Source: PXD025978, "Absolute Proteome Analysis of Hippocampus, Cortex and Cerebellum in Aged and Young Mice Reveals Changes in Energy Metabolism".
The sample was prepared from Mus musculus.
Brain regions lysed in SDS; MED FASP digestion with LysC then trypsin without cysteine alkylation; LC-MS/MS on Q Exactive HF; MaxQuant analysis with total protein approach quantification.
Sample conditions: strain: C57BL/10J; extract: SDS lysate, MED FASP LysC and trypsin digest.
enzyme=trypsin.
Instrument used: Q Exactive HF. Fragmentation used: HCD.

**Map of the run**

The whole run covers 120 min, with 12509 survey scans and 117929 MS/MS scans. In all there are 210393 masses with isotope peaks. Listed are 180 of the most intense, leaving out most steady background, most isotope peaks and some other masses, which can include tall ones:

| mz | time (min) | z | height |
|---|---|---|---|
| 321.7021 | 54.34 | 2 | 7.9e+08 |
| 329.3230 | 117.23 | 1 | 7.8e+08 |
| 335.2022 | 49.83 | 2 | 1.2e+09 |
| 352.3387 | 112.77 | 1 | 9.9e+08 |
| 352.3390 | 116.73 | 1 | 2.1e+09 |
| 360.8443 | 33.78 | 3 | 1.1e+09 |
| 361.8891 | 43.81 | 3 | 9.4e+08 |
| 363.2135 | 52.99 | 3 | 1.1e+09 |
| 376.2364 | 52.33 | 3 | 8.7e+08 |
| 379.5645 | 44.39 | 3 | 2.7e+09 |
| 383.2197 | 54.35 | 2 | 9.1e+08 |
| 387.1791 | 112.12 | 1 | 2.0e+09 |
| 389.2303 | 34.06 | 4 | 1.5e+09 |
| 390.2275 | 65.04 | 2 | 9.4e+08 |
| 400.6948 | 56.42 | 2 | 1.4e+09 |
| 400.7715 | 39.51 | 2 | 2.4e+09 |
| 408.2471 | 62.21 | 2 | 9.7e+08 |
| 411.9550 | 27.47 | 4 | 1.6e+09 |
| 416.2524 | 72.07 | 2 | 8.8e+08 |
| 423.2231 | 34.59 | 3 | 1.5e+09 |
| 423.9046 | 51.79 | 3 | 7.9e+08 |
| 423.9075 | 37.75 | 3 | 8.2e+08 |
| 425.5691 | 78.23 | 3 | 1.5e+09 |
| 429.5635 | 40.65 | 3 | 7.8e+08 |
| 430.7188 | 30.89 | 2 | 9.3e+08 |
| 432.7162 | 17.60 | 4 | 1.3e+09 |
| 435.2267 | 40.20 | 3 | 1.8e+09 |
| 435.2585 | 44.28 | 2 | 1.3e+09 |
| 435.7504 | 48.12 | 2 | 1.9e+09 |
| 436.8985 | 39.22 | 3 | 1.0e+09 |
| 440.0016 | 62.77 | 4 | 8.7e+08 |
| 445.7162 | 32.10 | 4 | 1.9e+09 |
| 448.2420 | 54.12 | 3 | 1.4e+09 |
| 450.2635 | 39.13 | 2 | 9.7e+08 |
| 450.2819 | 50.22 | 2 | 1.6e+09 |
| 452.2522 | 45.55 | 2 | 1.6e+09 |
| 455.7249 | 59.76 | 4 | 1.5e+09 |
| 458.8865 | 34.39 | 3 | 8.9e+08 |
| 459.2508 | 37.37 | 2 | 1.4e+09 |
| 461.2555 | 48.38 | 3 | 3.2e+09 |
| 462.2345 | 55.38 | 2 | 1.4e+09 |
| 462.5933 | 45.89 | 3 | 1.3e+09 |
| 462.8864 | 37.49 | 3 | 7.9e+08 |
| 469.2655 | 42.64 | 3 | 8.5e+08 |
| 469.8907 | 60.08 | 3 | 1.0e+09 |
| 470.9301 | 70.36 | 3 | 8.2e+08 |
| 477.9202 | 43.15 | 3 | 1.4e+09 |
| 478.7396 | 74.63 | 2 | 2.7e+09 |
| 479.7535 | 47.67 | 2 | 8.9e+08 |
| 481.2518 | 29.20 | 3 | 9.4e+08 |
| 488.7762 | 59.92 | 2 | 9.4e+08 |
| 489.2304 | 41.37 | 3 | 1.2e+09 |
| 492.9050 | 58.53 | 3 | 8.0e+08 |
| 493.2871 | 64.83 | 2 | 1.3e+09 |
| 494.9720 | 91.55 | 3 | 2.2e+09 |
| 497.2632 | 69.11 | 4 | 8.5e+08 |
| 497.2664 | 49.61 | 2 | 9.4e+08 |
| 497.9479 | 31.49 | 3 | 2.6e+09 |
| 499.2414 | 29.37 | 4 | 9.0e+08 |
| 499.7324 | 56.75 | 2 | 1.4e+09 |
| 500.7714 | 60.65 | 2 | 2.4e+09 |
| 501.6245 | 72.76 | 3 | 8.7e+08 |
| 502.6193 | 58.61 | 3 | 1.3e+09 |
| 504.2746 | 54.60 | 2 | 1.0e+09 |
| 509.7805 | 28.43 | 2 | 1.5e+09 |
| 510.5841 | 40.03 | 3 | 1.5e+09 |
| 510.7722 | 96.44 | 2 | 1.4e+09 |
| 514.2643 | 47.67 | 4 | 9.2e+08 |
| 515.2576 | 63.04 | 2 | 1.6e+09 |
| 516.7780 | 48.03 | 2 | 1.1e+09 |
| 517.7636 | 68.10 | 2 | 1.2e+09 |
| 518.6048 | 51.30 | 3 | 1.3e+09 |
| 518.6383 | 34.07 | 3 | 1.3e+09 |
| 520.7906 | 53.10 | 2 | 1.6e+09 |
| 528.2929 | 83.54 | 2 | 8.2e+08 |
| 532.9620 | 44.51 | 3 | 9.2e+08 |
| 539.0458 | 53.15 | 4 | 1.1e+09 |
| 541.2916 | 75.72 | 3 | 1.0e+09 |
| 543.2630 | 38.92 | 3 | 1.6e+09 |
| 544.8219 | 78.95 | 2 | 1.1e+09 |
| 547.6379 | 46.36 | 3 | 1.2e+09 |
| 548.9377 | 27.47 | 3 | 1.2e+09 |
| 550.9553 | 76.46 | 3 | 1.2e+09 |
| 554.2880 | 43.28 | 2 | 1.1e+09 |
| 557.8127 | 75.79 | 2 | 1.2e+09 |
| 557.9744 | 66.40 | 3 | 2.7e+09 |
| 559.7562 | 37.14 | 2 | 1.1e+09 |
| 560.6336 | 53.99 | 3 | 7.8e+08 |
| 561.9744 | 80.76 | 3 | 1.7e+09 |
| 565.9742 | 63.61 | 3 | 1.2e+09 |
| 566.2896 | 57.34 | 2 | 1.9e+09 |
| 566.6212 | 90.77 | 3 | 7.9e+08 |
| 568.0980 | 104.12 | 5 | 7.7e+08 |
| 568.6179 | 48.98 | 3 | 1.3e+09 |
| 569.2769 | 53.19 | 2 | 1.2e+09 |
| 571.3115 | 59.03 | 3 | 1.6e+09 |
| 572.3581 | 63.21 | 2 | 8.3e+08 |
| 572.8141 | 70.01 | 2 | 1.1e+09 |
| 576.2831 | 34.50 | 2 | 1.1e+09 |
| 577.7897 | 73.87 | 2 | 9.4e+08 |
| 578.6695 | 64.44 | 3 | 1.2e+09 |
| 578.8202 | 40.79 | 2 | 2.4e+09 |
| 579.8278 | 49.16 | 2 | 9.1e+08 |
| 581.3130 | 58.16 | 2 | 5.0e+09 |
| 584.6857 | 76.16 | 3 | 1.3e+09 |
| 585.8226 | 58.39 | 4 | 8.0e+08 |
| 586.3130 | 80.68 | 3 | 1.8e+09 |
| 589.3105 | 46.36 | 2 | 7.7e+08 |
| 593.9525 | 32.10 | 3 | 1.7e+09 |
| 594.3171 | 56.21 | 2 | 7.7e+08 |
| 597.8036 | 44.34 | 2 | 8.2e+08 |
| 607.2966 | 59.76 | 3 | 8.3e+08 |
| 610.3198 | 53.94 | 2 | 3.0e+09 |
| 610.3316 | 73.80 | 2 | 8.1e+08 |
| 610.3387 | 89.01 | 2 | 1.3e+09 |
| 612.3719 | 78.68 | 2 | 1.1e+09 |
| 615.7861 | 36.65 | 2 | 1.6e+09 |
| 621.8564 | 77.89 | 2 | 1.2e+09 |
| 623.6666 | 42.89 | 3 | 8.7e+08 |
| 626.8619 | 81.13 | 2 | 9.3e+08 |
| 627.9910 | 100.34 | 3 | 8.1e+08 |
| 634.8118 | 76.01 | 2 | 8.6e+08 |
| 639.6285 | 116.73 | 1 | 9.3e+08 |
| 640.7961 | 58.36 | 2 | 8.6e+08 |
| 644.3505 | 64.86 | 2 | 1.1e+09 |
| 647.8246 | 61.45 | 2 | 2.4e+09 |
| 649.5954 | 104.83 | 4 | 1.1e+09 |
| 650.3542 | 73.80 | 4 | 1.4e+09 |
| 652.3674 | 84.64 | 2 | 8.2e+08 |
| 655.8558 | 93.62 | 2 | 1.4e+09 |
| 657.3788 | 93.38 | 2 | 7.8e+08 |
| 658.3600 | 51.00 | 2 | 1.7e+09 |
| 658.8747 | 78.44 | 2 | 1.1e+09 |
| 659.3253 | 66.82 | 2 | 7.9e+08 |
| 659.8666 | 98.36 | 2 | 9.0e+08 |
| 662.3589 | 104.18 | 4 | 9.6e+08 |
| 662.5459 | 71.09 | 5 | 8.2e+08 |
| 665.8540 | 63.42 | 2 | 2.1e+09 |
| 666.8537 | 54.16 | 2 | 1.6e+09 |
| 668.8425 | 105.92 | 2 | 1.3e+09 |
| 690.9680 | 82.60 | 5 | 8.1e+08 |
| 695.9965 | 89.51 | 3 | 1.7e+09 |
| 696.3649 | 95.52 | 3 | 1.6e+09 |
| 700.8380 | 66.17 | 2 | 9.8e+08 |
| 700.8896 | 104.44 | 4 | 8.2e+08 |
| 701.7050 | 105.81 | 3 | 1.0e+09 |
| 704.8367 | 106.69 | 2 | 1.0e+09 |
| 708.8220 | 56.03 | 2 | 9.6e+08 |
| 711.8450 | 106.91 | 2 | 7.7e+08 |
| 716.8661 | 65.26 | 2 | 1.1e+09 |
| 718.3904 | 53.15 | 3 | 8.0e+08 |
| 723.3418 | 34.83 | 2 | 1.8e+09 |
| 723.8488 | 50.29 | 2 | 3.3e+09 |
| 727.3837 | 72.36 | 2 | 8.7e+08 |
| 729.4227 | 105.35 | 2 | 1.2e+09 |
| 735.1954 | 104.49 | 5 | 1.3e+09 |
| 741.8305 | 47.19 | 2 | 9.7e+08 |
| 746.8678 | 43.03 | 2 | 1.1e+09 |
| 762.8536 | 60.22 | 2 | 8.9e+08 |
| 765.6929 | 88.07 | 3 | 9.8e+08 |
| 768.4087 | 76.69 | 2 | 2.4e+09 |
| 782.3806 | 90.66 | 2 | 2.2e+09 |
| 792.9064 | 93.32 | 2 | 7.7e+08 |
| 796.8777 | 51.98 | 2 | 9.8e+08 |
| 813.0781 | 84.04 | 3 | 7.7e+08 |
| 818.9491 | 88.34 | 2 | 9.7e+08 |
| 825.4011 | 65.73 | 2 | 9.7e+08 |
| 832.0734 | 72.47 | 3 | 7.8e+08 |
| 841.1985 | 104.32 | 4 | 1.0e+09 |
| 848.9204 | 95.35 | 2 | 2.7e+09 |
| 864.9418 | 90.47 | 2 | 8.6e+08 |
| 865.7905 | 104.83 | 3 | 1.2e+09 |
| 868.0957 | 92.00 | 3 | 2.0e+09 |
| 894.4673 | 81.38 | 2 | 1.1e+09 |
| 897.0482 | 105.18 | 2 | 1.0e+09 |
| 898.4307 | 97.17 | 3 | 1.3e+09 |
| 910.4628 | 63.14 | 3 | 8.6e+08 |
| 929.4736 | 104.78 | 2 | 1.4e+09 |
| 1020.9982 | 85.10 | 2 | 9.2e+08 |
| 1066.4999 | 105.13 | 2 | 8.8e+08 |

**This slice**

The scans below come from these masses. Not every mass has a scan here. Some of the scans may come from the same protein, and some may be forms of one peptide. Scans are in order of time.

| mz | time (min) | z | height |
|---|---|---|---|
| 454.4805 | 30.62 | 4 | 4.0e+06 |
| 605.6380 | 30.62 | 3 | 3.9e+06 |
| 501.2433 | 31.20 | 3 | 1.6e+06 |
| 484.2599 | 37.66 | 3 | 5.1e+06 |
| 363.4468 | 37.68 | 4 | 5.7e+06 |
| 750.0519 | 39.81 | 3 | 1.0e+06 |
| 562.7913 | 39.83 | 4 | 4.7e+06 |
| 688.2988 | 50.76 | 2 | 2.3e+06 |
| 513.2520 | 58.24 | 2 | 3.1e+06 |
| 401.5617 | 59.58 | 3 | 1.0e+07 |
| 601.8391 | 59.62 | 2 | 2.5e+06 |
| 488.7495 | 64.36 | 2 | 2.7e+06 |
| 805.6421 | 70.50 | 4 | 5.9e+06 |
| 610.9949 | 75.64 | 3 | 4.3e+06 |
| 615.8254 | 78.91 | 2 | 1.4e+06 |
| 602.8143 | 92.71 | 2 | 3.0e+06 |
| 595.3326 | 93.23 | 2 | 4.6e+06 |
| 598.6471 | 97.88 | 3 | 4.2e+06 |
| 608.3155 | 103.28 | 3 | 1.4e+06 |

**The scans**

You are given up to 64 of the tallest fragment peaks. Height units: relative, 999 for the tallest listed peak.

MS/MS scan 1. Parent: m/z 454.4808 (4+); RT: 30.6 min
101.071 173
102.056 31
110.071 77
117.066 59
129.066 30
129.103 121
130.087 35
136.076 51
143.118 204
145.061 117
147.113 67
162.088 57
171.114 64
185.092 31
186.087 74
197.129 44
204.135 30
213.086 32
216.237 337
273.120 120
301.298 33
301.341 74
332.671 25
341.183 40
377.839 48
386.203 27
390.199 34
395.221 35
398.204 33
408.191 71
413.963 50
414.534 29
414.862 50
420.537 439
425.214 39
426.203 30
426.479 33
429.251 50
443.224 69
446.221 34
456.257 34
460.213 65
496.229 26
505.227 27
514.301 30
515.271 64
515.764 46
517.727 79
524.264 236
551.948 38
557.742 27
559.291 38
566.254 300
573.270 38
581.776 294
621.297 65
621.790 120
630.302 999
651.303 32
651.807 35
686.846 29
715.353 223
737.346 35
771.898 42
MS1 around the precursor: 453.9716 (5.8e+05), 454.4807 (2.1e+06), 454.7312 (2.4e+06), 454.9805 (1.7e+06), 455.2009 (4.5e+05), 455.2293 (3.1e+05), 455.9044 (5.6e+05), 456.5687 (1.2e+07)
Assigned peaks: y(1)+ = 147.113, y(6)++ = 395.221, y(8)++ = 524.264, y(9)++ = 581.776, y(10)++ = 630.302, y(10)+++ = 420.537, y(11)++ = 686.846, y(12)++ = 715.353, y(13)++ = 771.898, b(2)+ = 145.061, b(3)+ = 273.120, b(4)+ = 386.203, b(5)+ = 443.224, y(1)-H2O+ = 129.103, y(1)-NH3+ = 130.087, y(10)-H2O++ = 621.297, y(10)-NH3++ = 621.790, b(5)-H2O+ = 425.214, b(5)-NH3+ = 426.203, a(2)+ = 117.066, int. LG-CO = 143.118, int. LG = 171.114, int. PD-CO = 185.092, int. GQ = 186.087, int. PD = 213.086, Imm-Q = 101.071, Imm-E = 102.056
ID: SGQLGLPDEENRRESK (0.99)
From: Secretogranin-2 (Scg2, Q03517)

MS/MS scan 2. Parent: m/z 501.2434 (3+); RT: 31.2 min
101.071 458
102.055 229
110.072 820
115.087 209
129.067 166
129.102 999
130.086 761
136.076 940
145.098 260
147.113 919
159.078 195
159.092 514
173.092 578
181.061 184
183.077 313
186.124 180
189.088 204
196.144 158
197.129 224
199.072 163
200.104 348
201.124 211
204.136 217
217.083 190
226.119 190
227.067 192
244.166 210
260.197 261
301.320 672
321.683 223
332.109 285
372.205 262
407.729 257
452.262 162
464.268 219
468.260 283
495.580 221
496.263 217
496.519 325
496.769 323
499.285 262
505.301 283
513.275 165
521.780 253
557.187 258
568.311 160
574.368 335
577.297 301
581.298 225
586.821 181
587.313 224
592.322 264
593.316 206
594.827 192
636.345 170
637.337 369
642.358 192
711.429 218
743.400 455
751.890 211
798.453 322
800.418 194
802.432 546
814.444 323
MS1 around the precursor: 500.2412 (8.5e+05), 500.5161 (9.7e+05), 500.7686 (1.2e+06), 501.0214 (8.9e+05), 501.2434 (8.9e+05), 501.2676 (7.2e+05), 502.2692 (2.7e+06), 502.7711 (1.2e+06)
Assigned peaks: y(1)+ = 147.113, y(2)+ = 260.197, y(5)+ = 505.301, y(6)+ = 642.358, y(6)++ = 321.683, y(7)+ = 743.400, y(7)++ = 372.205, y(8)+ = 814.444, y(8)++ = 407.729, y(9)++ = 464.268, y(10)++ = 521.780, y(1)-H2O+ = 129.102, y(1)-NH3+ = 130.086, y(4)-NH3++ = 201.124, y(10)-NH3++ = 513.275, y(11)-H2O++ = 577.297, b(2)-NH3+ = 227.067, b(5)-H2O+ = 557.187, a(1)+ = 101.071, int. DSE = 332.109, Imm-E = 102.055, Imm-H = 110.072
ID: QDSEDLATHSSALK (0.99)
From: E3 ubiquitin-protein ligase BRE1A (Rnf20, Q5DTM8)

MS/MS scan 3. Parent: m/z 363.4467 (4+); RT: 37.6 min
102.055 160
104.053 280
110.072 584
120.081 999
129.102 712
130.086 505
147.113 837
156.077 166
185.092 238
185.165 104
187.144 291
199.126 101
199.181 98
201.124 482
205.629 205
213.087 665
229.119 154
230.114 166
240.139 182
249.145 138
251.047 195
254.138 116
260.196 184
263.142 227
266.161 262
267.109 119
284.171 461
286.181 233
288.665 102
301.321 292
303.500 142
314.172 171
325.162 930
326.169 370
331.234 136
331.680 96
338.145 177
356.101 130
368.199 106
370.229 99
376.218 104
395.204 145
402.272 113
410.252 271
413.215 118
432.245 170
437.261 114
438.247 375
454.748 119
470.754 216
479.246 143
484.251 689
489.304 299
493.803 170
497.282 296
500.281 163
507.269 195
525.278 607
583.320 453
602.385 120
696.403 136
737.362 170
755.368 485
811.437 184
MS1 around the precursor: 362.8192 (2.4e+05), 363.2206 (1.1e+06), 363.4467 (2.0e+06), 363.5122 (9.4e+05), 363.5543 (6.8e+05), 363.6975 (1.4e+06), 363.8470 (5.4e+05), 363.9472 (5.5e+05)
Assigned peaks: y(1)+ = 147.113, y(2)+ = 284.171, y(3)+ = 413.215, y(4)+ = 484.251, y(5)+ = 583.320, y(6)+ = 696.403, y(7)+ = 811.437, y(8)++ = 454.748, y(8)+++ = 303.500, b(7)+ = 755.368, y(1)-H2O+ = 129.102, y(1)-NH3+ = 130.086, y(2)-H2O+ = 266.161, y(3)-H2O+ = 395.204, b(3)-H2O+ = 325.162, b(4)-H2O+ = 438.247, b(5)-H2O+ = 525.278, b(5)-H2O++ = 263.142, b(7)-H2O+ = 737.362, a(1)+ = 102.055, int. SP = 185.092, int. LS = 201.124, int. PD = 213.087, int. DI = 229.119, int. EH = 267.109, int. PDI = 326.169, int. AEH = 338.145, Imm-H = 110.072
ID: EGRLSPDIVAEHK (0.99)
From: NAD(P)H dehydrogenase [quinone] 1 (Nqo1, Q64669)

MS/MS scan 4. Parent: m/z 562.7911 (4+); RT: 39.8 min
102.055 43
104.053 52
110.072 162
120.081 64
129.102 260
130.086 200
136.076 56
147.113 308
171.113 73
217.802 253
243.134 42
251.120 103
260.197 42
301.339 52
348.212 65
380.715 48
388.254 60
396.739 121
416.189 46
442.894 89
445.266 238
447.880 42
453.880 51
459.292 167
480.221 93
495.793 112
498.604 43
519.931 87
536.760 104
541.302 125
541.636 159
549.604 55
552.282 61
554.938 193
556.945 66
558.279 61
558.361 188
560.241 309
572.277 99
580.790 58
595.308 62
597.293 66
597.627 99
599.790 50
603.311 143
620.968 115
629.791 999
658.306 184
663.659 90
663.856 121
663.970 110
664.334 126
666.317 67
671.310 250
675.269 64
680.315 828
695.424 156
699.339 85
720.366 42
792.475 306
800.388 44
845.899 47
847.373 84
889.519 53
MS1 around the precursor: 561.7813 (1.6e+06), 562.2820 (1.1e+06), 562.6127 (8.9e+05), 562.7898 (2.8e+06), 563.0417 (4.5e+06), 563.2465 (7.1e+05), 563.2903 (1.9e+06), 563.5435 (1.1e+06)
Assigned peaks: y(1)+ = 147.113, y(2)+ = 260.197, y(4)+ = 388.254, y(5)+ = 459.292, y(6)+ = 558.361, y(7)+ = 695.424, y(7)++ = 348.212, y(8)+ = 792.475, y(8)++ = 396.739, y(9)+ = 889.519, y(9)++ = 445.266, y(10)++ = 495.793, b(6)+ = 560.241, b(7)+ = 675.269, b(8)++ = 416.189, b(9)++ = 480.221, b(10)++ = 536.760, b(11)++ = 572.277, b(12)++ = 629.791, b(13)++ = 680.315, b(13)+++ = 453.880, b(16)++ = 845.899, b(17)+++ = 597.293, b(18)+++ = 620.968, b(20)+++ = 663.659, y(1)-H2O+ = 129.102, y(1)-NH3+ = 130.086, b(13)-H2O++ = 671.310, int. VA = 171.113, Imm-H = 110.072, b(17)+++ M+1 = 597.627
ID: RGGSSDDRQIADTPPHVAAGLK (0.99)
From: Splicing factor 45 (Rbm17, Q8JZX4)

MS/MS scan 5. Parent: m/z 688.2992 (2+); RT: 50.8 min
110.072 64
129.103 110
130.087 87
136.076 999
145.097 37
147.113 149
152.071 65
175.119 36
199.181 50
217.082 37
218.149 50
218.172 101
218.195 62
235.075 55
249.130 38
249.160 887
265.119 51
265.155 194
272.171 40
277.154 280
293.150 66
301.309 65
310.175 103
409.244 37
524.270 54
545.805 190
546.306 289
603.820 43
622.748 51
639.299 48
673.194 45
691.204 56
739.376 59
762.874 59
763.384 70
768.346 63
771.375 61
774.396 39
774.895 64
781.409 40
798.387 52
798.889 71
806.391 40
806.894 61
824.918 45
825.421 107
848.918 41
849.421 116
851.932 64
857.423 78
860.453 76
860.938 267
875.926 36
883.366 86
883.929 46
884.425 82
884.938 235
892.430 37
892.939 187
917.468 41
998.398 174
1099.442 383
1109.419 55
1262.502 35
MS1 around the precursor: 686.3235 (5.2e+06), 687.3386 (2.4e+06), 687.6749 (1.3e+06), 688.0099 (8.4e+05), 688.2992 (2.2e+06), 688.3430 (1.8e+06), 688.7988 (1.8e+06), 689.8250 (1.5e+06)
Assigned peaks: y(1)+ = 147.113, y(2)+ = 310.175, y(3)+ = 409.244, y(4)+ = 524.270, y(5)+ = 639.299, y(6)+ = 768.346, y(7)+ = 883.366, y(8)+ = 998.398, y(9)+ = 1099.442, y(10)+ = 1262.502, b(2)+ = 277.154, y(1)-H2O+ = 129.103, y(1)-NH3+ = 130.087, y(2)-NH3+ = 293.150, y(10)-H2O++ = 622.748, a(2)+ = 249.160, int. TD = 217.082, int. YT = 265.119, Imm-Y = 136.076
ID: LYTDDEDDVYK (0.99)
From: Secretogranin-2 (Scg2, Q03517)

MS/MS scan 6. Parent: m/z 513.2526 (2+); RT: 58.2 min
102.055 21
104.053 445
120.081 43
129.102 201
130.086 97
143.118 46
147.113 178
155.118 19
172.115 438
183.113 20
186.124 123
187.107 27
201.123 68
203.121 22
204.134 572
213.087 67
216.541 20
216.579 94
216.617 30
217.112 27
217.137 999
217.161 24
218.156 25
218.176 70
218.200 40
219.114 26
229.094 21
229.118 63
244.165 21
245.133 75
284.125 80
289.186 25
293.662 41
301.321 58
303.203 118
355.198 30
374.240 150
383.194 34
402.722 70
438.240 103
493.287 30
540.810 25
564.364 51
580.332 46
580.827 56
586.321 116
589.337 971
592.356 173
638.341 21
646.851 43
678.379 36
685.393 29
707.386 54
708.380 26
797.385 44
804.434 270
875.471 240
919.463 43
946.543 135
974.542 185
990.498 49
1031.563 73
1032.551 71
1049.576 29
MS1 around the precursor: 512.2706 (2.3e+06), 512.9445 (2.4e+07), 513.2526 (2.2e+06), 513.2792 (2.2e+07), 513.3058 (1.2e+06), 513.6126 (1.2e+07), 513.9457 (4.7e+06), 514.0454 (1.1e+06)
Assigned peaks: y(1)+ = 147.113, y(7)+ = 797.385, b(2)+ = 229.118, y(1)-H2O+ = 129.102, y(1)-NH3+ = 130.086, a(2)+ = 201.123, Imm-E = 102.055, Imm-F = 120.081
ID: VEFLECSAK (0.45)
From: Signal recognition particle receptor subunit beta (Srprb, P47758), if the peptide is right

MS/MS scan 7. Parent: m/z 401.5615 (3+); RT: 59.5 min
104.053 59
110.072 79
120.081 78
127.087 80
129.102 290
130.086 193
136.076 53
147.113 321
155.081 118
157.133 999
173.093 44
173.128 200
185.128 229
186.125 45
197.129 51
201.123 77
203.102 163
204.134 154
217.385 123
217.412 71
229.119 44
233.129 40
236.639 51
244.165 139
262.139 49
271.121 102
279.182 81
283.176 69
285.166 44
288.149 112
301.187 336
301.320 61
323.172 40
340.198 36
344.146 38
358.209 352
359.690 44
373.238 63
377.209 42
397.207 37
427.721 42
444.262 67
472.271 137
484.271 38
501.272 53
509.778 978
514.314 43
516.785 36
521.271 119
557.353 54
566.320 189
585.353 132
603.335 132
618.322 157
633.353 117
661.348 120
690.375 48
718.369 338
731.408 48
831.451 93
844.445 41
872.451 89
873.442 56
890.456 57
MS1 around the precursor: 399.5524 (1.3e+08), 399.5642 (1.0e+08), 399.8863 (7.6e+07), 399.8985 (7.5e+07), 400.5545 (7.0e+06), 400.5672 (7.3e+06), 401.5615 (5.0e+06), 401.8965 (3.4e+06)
Assigned peaks: y(1)+ = 147.113, y(2)+ = 204.134, y(3)+ = 301.187, y(4)+ = 358.209, y(5)+ = 521.271, y(6)+ = 618.322, y(7)+ = 731.408, y(8)++ = 444.262, y(9)++ = 509.778, y(10)++ = 566.320, b(2)+ = 185.128, b(4)+ = 472.271, b(4)++ = 236.639, b(5)+ = 585.353, y(1)-H2O+ = 129.102, y(1)-NH3+ = 130.086, y(2)-H2O+ = 186.125, y(3)-H2O+ = 283.176, y(4)-H2O+ = 340.198, a(2)+ = 157.133, int. GP-CO = 127.087, int. GP = 155.081, int. MR = 288.149, int. LMRL = 514.314, Imm-M = 104.053, Imm-Y = 136.076
ID: ALMRLPYGPGK (0.99)
From: Secretogranin-2 (Scg2, Q03517)

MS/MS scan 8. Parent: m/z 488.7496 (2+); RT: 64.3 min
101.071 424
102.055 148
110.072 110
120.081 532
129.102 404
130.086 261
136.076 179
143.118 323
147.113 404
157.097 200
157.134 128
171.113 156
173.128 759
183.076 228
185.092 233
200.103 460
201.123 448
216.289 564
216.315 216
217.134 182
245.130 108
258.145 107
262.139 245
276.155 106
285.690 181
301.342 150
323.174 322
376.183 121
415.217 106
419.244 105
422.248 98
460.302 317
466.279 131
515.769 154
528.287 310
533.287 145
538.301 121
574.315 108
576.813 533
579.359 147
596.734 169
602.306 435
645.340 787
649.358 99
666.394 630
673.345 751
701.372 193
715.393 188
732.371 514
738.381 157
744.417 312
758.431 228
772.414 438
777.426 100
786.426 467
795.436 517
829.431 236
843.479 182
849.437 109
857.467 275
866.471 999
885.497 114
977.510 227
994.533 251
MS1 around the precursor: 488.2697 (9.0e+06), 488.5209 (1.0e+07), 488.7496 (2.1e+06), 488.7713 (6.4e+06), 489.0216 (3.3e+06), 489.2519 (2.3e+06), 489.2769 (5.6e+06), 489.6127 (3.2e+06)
Assigned peaks: y(3)+ = 419.244, y(5)+ = 645.340, y(5)++ = 323.174, y(6)+ = 732.371, y(7)+ = 829.431, y(7)++ = 415.217, b(2)+ = 245.130, a(2)+ = 217.134, Imm-E = 102.055, Imm-F = 120.081
ID: FPSPEMIR (0.98)
From: Secretogranin-2 (Scg2, Q03517)
Probable co-eluting peptide: VATRGLCAIAQAESLRYK/4 at m/z 488.27, with y(1)+ = 147.113, b(2)+ = 171.113, y(3)+ = 466.279, y(4)+ = 579.359, y(5)+ = 666.394, b(8)+ = 772.414, y(6)+ = 795.436, y(7)+ = 866.471, b(9)+ = 885.497, y(8)+ = 994.533

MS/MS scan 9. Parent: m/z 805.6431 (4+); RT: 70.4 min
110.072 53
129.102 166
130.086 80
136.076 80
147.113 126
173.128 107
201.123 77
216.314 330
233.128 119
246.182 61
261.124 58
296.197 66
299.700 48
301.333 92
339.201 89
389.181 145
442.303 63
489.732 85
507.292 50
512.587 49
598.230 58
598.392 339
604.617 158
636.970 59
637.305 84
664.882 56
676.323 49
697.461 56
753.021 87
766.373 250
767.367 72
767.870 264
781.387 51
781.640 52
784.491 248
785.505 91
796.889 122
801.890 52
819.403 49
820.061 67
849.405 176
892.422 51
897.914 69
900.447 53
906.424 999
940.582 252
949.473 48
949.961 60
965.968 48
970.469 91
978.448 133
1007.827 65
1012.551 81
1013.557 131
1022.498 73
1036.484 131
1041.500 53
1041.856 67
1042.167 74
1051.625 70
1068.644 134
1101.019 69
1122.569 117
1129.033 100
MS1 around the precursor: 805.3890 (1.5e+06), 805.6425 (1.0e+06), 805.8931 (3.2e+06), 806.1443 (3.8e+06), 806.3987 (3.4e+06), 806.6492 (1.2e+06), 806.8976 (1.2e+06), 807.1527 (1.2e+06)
Assigned peaks: nothing assigned
ID: not identified

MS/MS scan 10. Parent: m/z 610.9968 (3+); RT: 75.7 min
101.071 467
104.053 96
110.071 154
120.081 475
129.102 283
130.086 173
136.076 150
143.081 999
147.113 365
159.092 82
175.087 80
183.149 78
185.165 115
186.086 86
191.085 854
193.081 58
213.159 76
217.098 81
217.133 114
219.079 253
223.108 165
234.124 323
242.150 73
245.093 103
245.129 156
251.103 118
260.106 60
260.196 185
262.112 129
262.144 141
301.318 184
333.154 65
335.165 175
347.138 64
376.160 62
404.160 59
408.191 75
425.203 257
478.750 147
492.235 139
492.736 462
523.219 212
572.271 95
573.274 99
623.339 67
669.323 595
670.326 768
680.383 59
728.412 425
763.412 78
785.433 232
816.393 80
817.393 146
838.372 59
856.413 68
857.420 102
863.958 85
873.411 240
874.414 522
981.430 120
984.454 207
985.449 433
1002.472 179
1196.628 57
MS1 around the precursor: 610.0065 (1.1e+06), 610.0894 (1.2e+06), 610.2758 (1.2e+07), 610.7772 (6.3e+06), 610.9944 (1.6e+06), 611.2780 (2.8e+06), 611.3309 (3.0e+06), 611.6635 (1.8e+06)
Assigned peaks: y(1)+ = 147.113, y(2)+ = 260.196, y(11)++ = 623.339, y(13)++ = 728.412, y(14)++ = 785.433, b(3)+ = 376.160, y(1)-H2O+ = 129.102, y(1)-NH3+ = 130.086, b(2)-NH3+ = 245.093, a(2)+ = 234.124, Imm-F = 120.081
ID: NFNPIISRNDITGELK (0.85)
From: NAD(P)H dehydrogenase [quinone] 1 (Nqo1, Q64669)

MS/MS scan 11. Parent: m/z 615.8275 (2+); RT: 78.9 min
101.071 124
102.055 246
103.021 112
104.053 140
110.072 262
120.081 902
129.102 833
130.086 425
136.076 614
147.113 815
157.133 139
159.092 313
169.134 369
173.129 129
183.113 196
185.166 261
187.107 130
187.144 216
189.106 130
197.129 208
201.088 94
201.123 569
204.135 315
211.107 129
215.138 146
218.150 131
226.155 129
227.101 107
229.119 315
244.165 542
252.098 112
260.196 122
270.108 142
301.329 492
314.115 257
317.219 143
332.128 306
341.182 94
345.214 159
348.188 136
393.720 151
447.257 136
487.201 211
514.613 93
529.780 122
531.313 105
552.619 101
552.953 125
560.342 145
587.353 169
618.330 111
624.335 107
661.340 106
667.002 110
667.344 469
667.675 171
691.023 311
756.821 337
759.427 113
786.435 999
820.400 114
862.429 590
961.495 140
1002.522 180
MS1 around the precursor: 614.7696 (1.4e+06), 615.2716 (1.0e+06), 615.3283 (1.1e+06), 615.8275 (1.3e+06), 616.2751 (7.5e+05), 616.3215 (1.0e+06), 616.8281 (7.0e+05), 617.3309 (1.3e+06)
Assigned peaks: y(1)+ = 147.113, y(4)+ = 348.188, y(5)+ = 447.257, y(6)+ = 560.342, y(8)+ = 786.435, y(8)++ = 393.720, y(10)+ = 1002.522, b(2)+ = 229.119, b(3)+ = 332.128, y(1)-H2O+ = 129.102, y(1)-NH3+ = 130.086, b(2)-H2O+ = 211.107, b(3)-H2O+ = 314.115, a(1)+ = 102.055, a(2)+ = 201.123
ID: EVCIPEIVGGSK (0.90)
From: Storkhead-box protein 2 (Stox2, Q499E5)

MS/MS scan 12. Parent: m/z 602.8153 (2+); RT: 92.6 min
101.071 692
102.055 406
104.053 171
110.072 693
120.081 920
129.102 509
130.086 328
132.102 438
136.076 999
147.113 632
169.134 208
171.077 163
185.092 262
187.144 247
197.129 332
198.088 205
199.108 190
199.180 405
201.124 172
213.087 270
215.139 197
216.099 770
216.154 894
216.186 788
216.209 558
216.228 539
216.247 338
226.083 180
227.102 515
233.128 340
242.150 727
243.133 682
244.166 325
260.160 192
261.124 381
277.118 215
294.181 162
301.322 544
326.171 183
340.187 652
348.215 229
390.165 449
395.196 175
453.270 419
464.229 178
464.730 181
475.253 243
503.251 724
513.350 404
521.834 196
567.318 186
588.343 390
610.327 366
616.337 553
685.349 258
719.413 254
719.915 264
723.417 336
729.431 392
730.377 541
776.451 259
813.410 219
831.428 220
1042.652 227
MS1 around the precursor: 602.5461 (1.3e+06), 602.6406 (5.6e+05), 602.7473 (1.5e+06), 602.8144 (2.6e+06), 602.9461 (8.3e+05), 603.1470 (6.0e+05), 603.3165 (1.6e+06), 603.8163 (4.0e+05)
Assigned peaks: y(1)+ = 132.102, y(2)+ = 260.160, y(4)+ = 475.253, b(2)+ = 261.124, b(3)+ = 390.165, b(4)+ = 503.251, b(5)+ = 616.337, b(6)+ = 730.377, b(7)+ = 831.428, y(2)-H2O+ = 242.150, y(2)-NH3+ = 243.133, y(6)-NH3+ = 685.349, b(7)-H2O+ = 813.410, a(2)+ = 233.128, a(5)+ = 588.343, int. PEL = 340.187, int. PELL = 453.270, int. PELLN = 567.318, Imm-Q = 101.071, Imm-E = 102.055, Imm-Y = 136.076
ID: YPELLNTNQL (0.99)
From: Secretogranin-2 (Scg2, Q03517)

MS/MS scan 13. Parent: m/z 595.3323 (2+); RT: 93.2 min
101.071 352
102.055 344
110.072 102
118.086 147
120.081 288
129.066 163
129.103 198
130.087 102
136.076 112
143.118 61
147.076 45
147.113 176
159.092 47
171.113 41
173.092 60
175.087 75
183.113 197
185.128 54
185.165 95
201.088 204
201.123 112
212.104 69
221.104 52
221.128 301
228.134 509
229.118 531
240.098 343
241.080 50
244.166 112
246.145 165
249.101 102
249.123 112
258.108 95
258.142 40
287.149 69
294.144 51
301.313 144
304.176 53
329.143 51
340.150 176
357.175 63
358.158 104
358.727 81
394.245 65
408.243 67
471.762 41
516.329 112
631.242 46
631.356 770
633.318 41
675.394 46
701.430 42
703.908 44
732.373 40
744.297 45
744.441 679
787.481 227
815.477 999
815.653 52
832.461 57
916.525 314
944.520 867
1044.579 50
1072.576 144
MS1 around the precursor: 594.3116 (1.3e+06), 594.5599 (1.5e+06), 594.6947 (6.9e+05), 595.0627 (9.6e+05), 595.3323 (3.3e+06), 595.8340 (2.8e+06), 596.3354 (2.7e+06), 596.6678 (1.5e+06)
Assigned peaks: y(1)+ = 118.086, y(2)+ = 246.145, b(2)+ = 304.176, b(4)+ = 516.329, b(5)+ = 631.356, b(6)+ = 744.441, b(7)+ = 815.477, b(7)++ = 408.243, b(8)+ = 944.520, b(9)+ = 1072.576, y(2)-H2O+ = 228.134, y(2)-NH3+ = 229.118, y(3)-H2O+ = 357.175, y(3)-NH3+ = 358.158, b(2)-NH3+ = 287.149, a(7)+ = 787.481, a(8)+ = 916.525, a(9)+ = 1044.579, int. AE-CO = 173.092, int. LA = 185.128, int. AE = 201.088, int. EQ-H2O = 240.098, int. EQ = 258.108, int. AEQ = 329.143, Imm-Q = 101.071, Imm-E = 102.055, Imm-F = 120.081
ID: FRVLDLAEQV (0.99)
From: Splicing factor 45 (Rbm17, Q8JZX4)

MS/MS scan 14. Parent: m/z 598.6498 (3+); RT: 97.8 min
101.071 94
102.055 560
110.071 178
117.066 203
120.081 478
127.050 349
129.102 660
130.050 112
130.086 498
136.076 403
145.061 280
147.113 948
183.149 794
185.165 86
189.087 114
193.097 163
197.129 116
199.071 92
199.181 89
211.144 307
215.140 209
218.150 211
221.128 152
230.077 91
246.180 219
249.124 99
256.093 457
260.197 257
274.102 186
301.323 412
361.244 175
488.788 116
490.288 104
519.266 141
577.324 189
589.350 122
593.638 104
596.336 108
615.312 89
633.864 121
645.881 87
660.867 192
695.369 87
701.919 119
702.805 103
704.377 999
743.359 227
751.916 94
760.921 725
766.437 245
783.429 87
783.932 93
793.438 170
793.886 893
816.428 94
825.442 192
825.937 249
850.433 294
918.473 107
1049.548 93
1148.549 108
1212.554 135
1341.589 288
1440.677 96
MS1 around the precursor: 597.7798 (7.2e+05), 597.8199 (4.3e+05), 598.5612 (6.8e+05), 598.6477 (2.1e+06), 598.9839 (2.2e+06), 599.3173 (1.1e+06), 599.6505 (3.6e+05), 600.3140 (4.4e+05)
Assigned peaks: y(1)+ = 147.113, y(2)+ = 260.197, y(3)+ = 361.244, y(4)+ = 490.288, y(5)+ = 589.350, y(7)+ = 793.438, y(10)++ = 596.336, y(11)++ = 660.867, y(12)++ = 704.377, y(13)++ = 760.921, y(14)++ = 825.442, b(2)+ = 145.061, b(3)+ = 274.102, y(1)-H2O+ = 129.102, y(1)-NH3+ = 130.086, y(12)-H2O++ = 695.369, y(13)-H2O++ = 751.916, y(14)-H2O++ = 816.428, b(2)-H2O+ = 127.050, b(3)-H2O+ = 256.093, a(2)+ = 117.066, int. TL-H2O = 197.129, int. TL = 215.140, Imm-E = 102.055, Imm-F = 120.081, y(14)++ M+1 = 825.937
ID: GSELSERIEGFVETLK (0.99)
From: Translation initiation factor eIF2B subunit beta (Eif2b2, Q99LD9)

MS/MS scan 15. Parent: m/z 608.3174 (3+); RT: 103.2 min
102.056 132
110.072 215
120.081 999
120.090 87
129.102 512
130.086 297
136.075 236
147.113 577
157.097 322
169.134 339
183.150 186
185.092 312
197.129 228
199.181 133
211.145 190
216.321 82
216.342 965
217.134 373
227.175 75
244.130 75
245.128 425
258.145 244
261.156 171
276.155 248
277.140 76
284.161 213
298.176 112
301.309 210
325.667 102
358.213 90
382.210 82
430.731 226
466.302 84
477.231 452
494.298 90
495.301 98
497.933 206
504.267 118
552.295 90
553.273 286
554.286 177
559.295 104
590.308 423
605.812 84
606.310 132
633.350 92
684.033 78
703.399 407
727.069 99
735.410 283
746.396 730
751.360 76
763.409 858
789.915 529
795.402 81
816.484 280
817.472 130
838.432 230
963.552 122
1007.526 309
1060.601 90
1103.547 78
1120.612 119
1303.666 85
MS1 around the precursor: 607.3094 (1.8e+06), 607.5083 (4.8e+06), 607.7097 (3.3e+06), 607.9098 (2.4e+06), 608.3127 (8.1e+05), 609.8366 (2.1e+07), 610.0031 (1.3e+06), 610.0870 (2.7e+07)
Relative to scan 8, this peptide measures about 846.45 Da heavier. The peaks in common include scan 8's b(2)+. Shifted by that mass, divided by the ion's charge: that scan's y(5)++ to 746.396 (y(12)++ here), y(7)++ to 838.432 (y(14)++ here).
Assigned peaks: y(1)+ = 147.113, y(2)+ = 276.155, y(4)+ = 552.295, y(10)++ = 633.350, y(12)++ = 746.396, y(12)+++ = 497.933, y(13)++ = 789.915, y(14)++ = 838.432, y(14)+++ = 559.295, b(2)+ = 245.128, y(1)-H2O+ = 129.102, y(1)-NH3+ = 130.086, y(2)-H2O+ = 258.145, a(2)+ = 217.134, int. ALEY = 477.231, Imm-E = 102.056, Imm-F = 120.081, Imm-Y = 136.075
ID: FPSPEMIRALEYIEK (0.98)
From: Secretogranin-2 (Scg2, Q03517)

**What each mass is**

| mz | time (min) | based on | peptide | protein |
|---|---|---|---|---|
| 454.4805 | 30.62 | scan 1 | SGQLGLPDEENRRESK | Scg2 |
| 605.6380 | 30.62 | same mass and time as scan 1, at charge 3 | SGQLGLPDEENRRESK | Scg2 |
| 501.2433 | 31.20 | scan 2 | QDSEDLATHSSALK | Rnf20 |
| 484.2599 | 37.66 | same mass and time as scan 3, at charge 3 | EGRLSPDIVAEHK | Nqo1 |
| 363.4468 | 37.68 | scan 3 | EGRLSPDIVAEHK | Nqo1 |
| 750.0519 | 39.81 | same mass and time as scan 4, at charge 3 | RGGSSDDRQIADTPPHVAAGLK | Rbm17 |
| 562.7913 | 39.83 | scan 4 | RGGSSDDRQIADTPPHVAAGLK | Rbm17 |
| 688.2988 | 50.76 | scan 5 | LYTDDEDDVYK | Scg2 |
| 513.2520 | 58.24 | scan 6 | VEFLECSAK (only a guess) | Srprb, if the peptide is right |
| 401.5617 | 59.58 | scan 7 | ALMRLPYGPGK | Scg2 |
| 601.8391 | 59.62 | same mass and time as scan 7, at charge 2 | ALMRLPYGPGK | Scg2 |
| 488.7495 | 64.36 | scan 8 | FPSPEMIR | Scg2 |
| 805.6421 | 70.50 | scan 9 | unknown | - |
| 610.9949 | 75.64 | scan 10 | NFNPIISRNDITGELK | Nqo1 |
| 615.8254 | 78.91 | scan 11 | EVCIPEIVGGSK | Stox2 |
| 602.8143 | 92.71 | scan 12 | YPELLNTNQL | Scg2 |
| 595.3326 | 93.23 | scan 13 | FRVLDLAEQV | Rbm17 |
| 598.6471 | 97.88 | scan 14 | GSELSERIEGFVETLK | Eif2b2 |
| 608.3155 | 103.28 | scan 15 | FPSPEMIRALEYIEK | Scg2 |

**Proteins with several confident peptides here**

- Scans 1, 5, 7, 8, 12 and 15: 6 peptides of Secretogranin-2 (Scg2, Q03517). These scans cover residues 50-64, 227-237, 287-302, 464-474 and 515-524 of its 617 residues.
- Scans 3 and 10: 2 peptides of NAD(P)H dehydrogenase [quinone] 1 (Nqo1, Q64669). These scans cover residues 46-61 and 78-90 of its 274 residues.
- Scans 4 and 13: 2 peptides of Splicing factor 45 (Rbm17, Q8JZX4). These scans cover residues 59-80 and 396-405 of its 405 residues.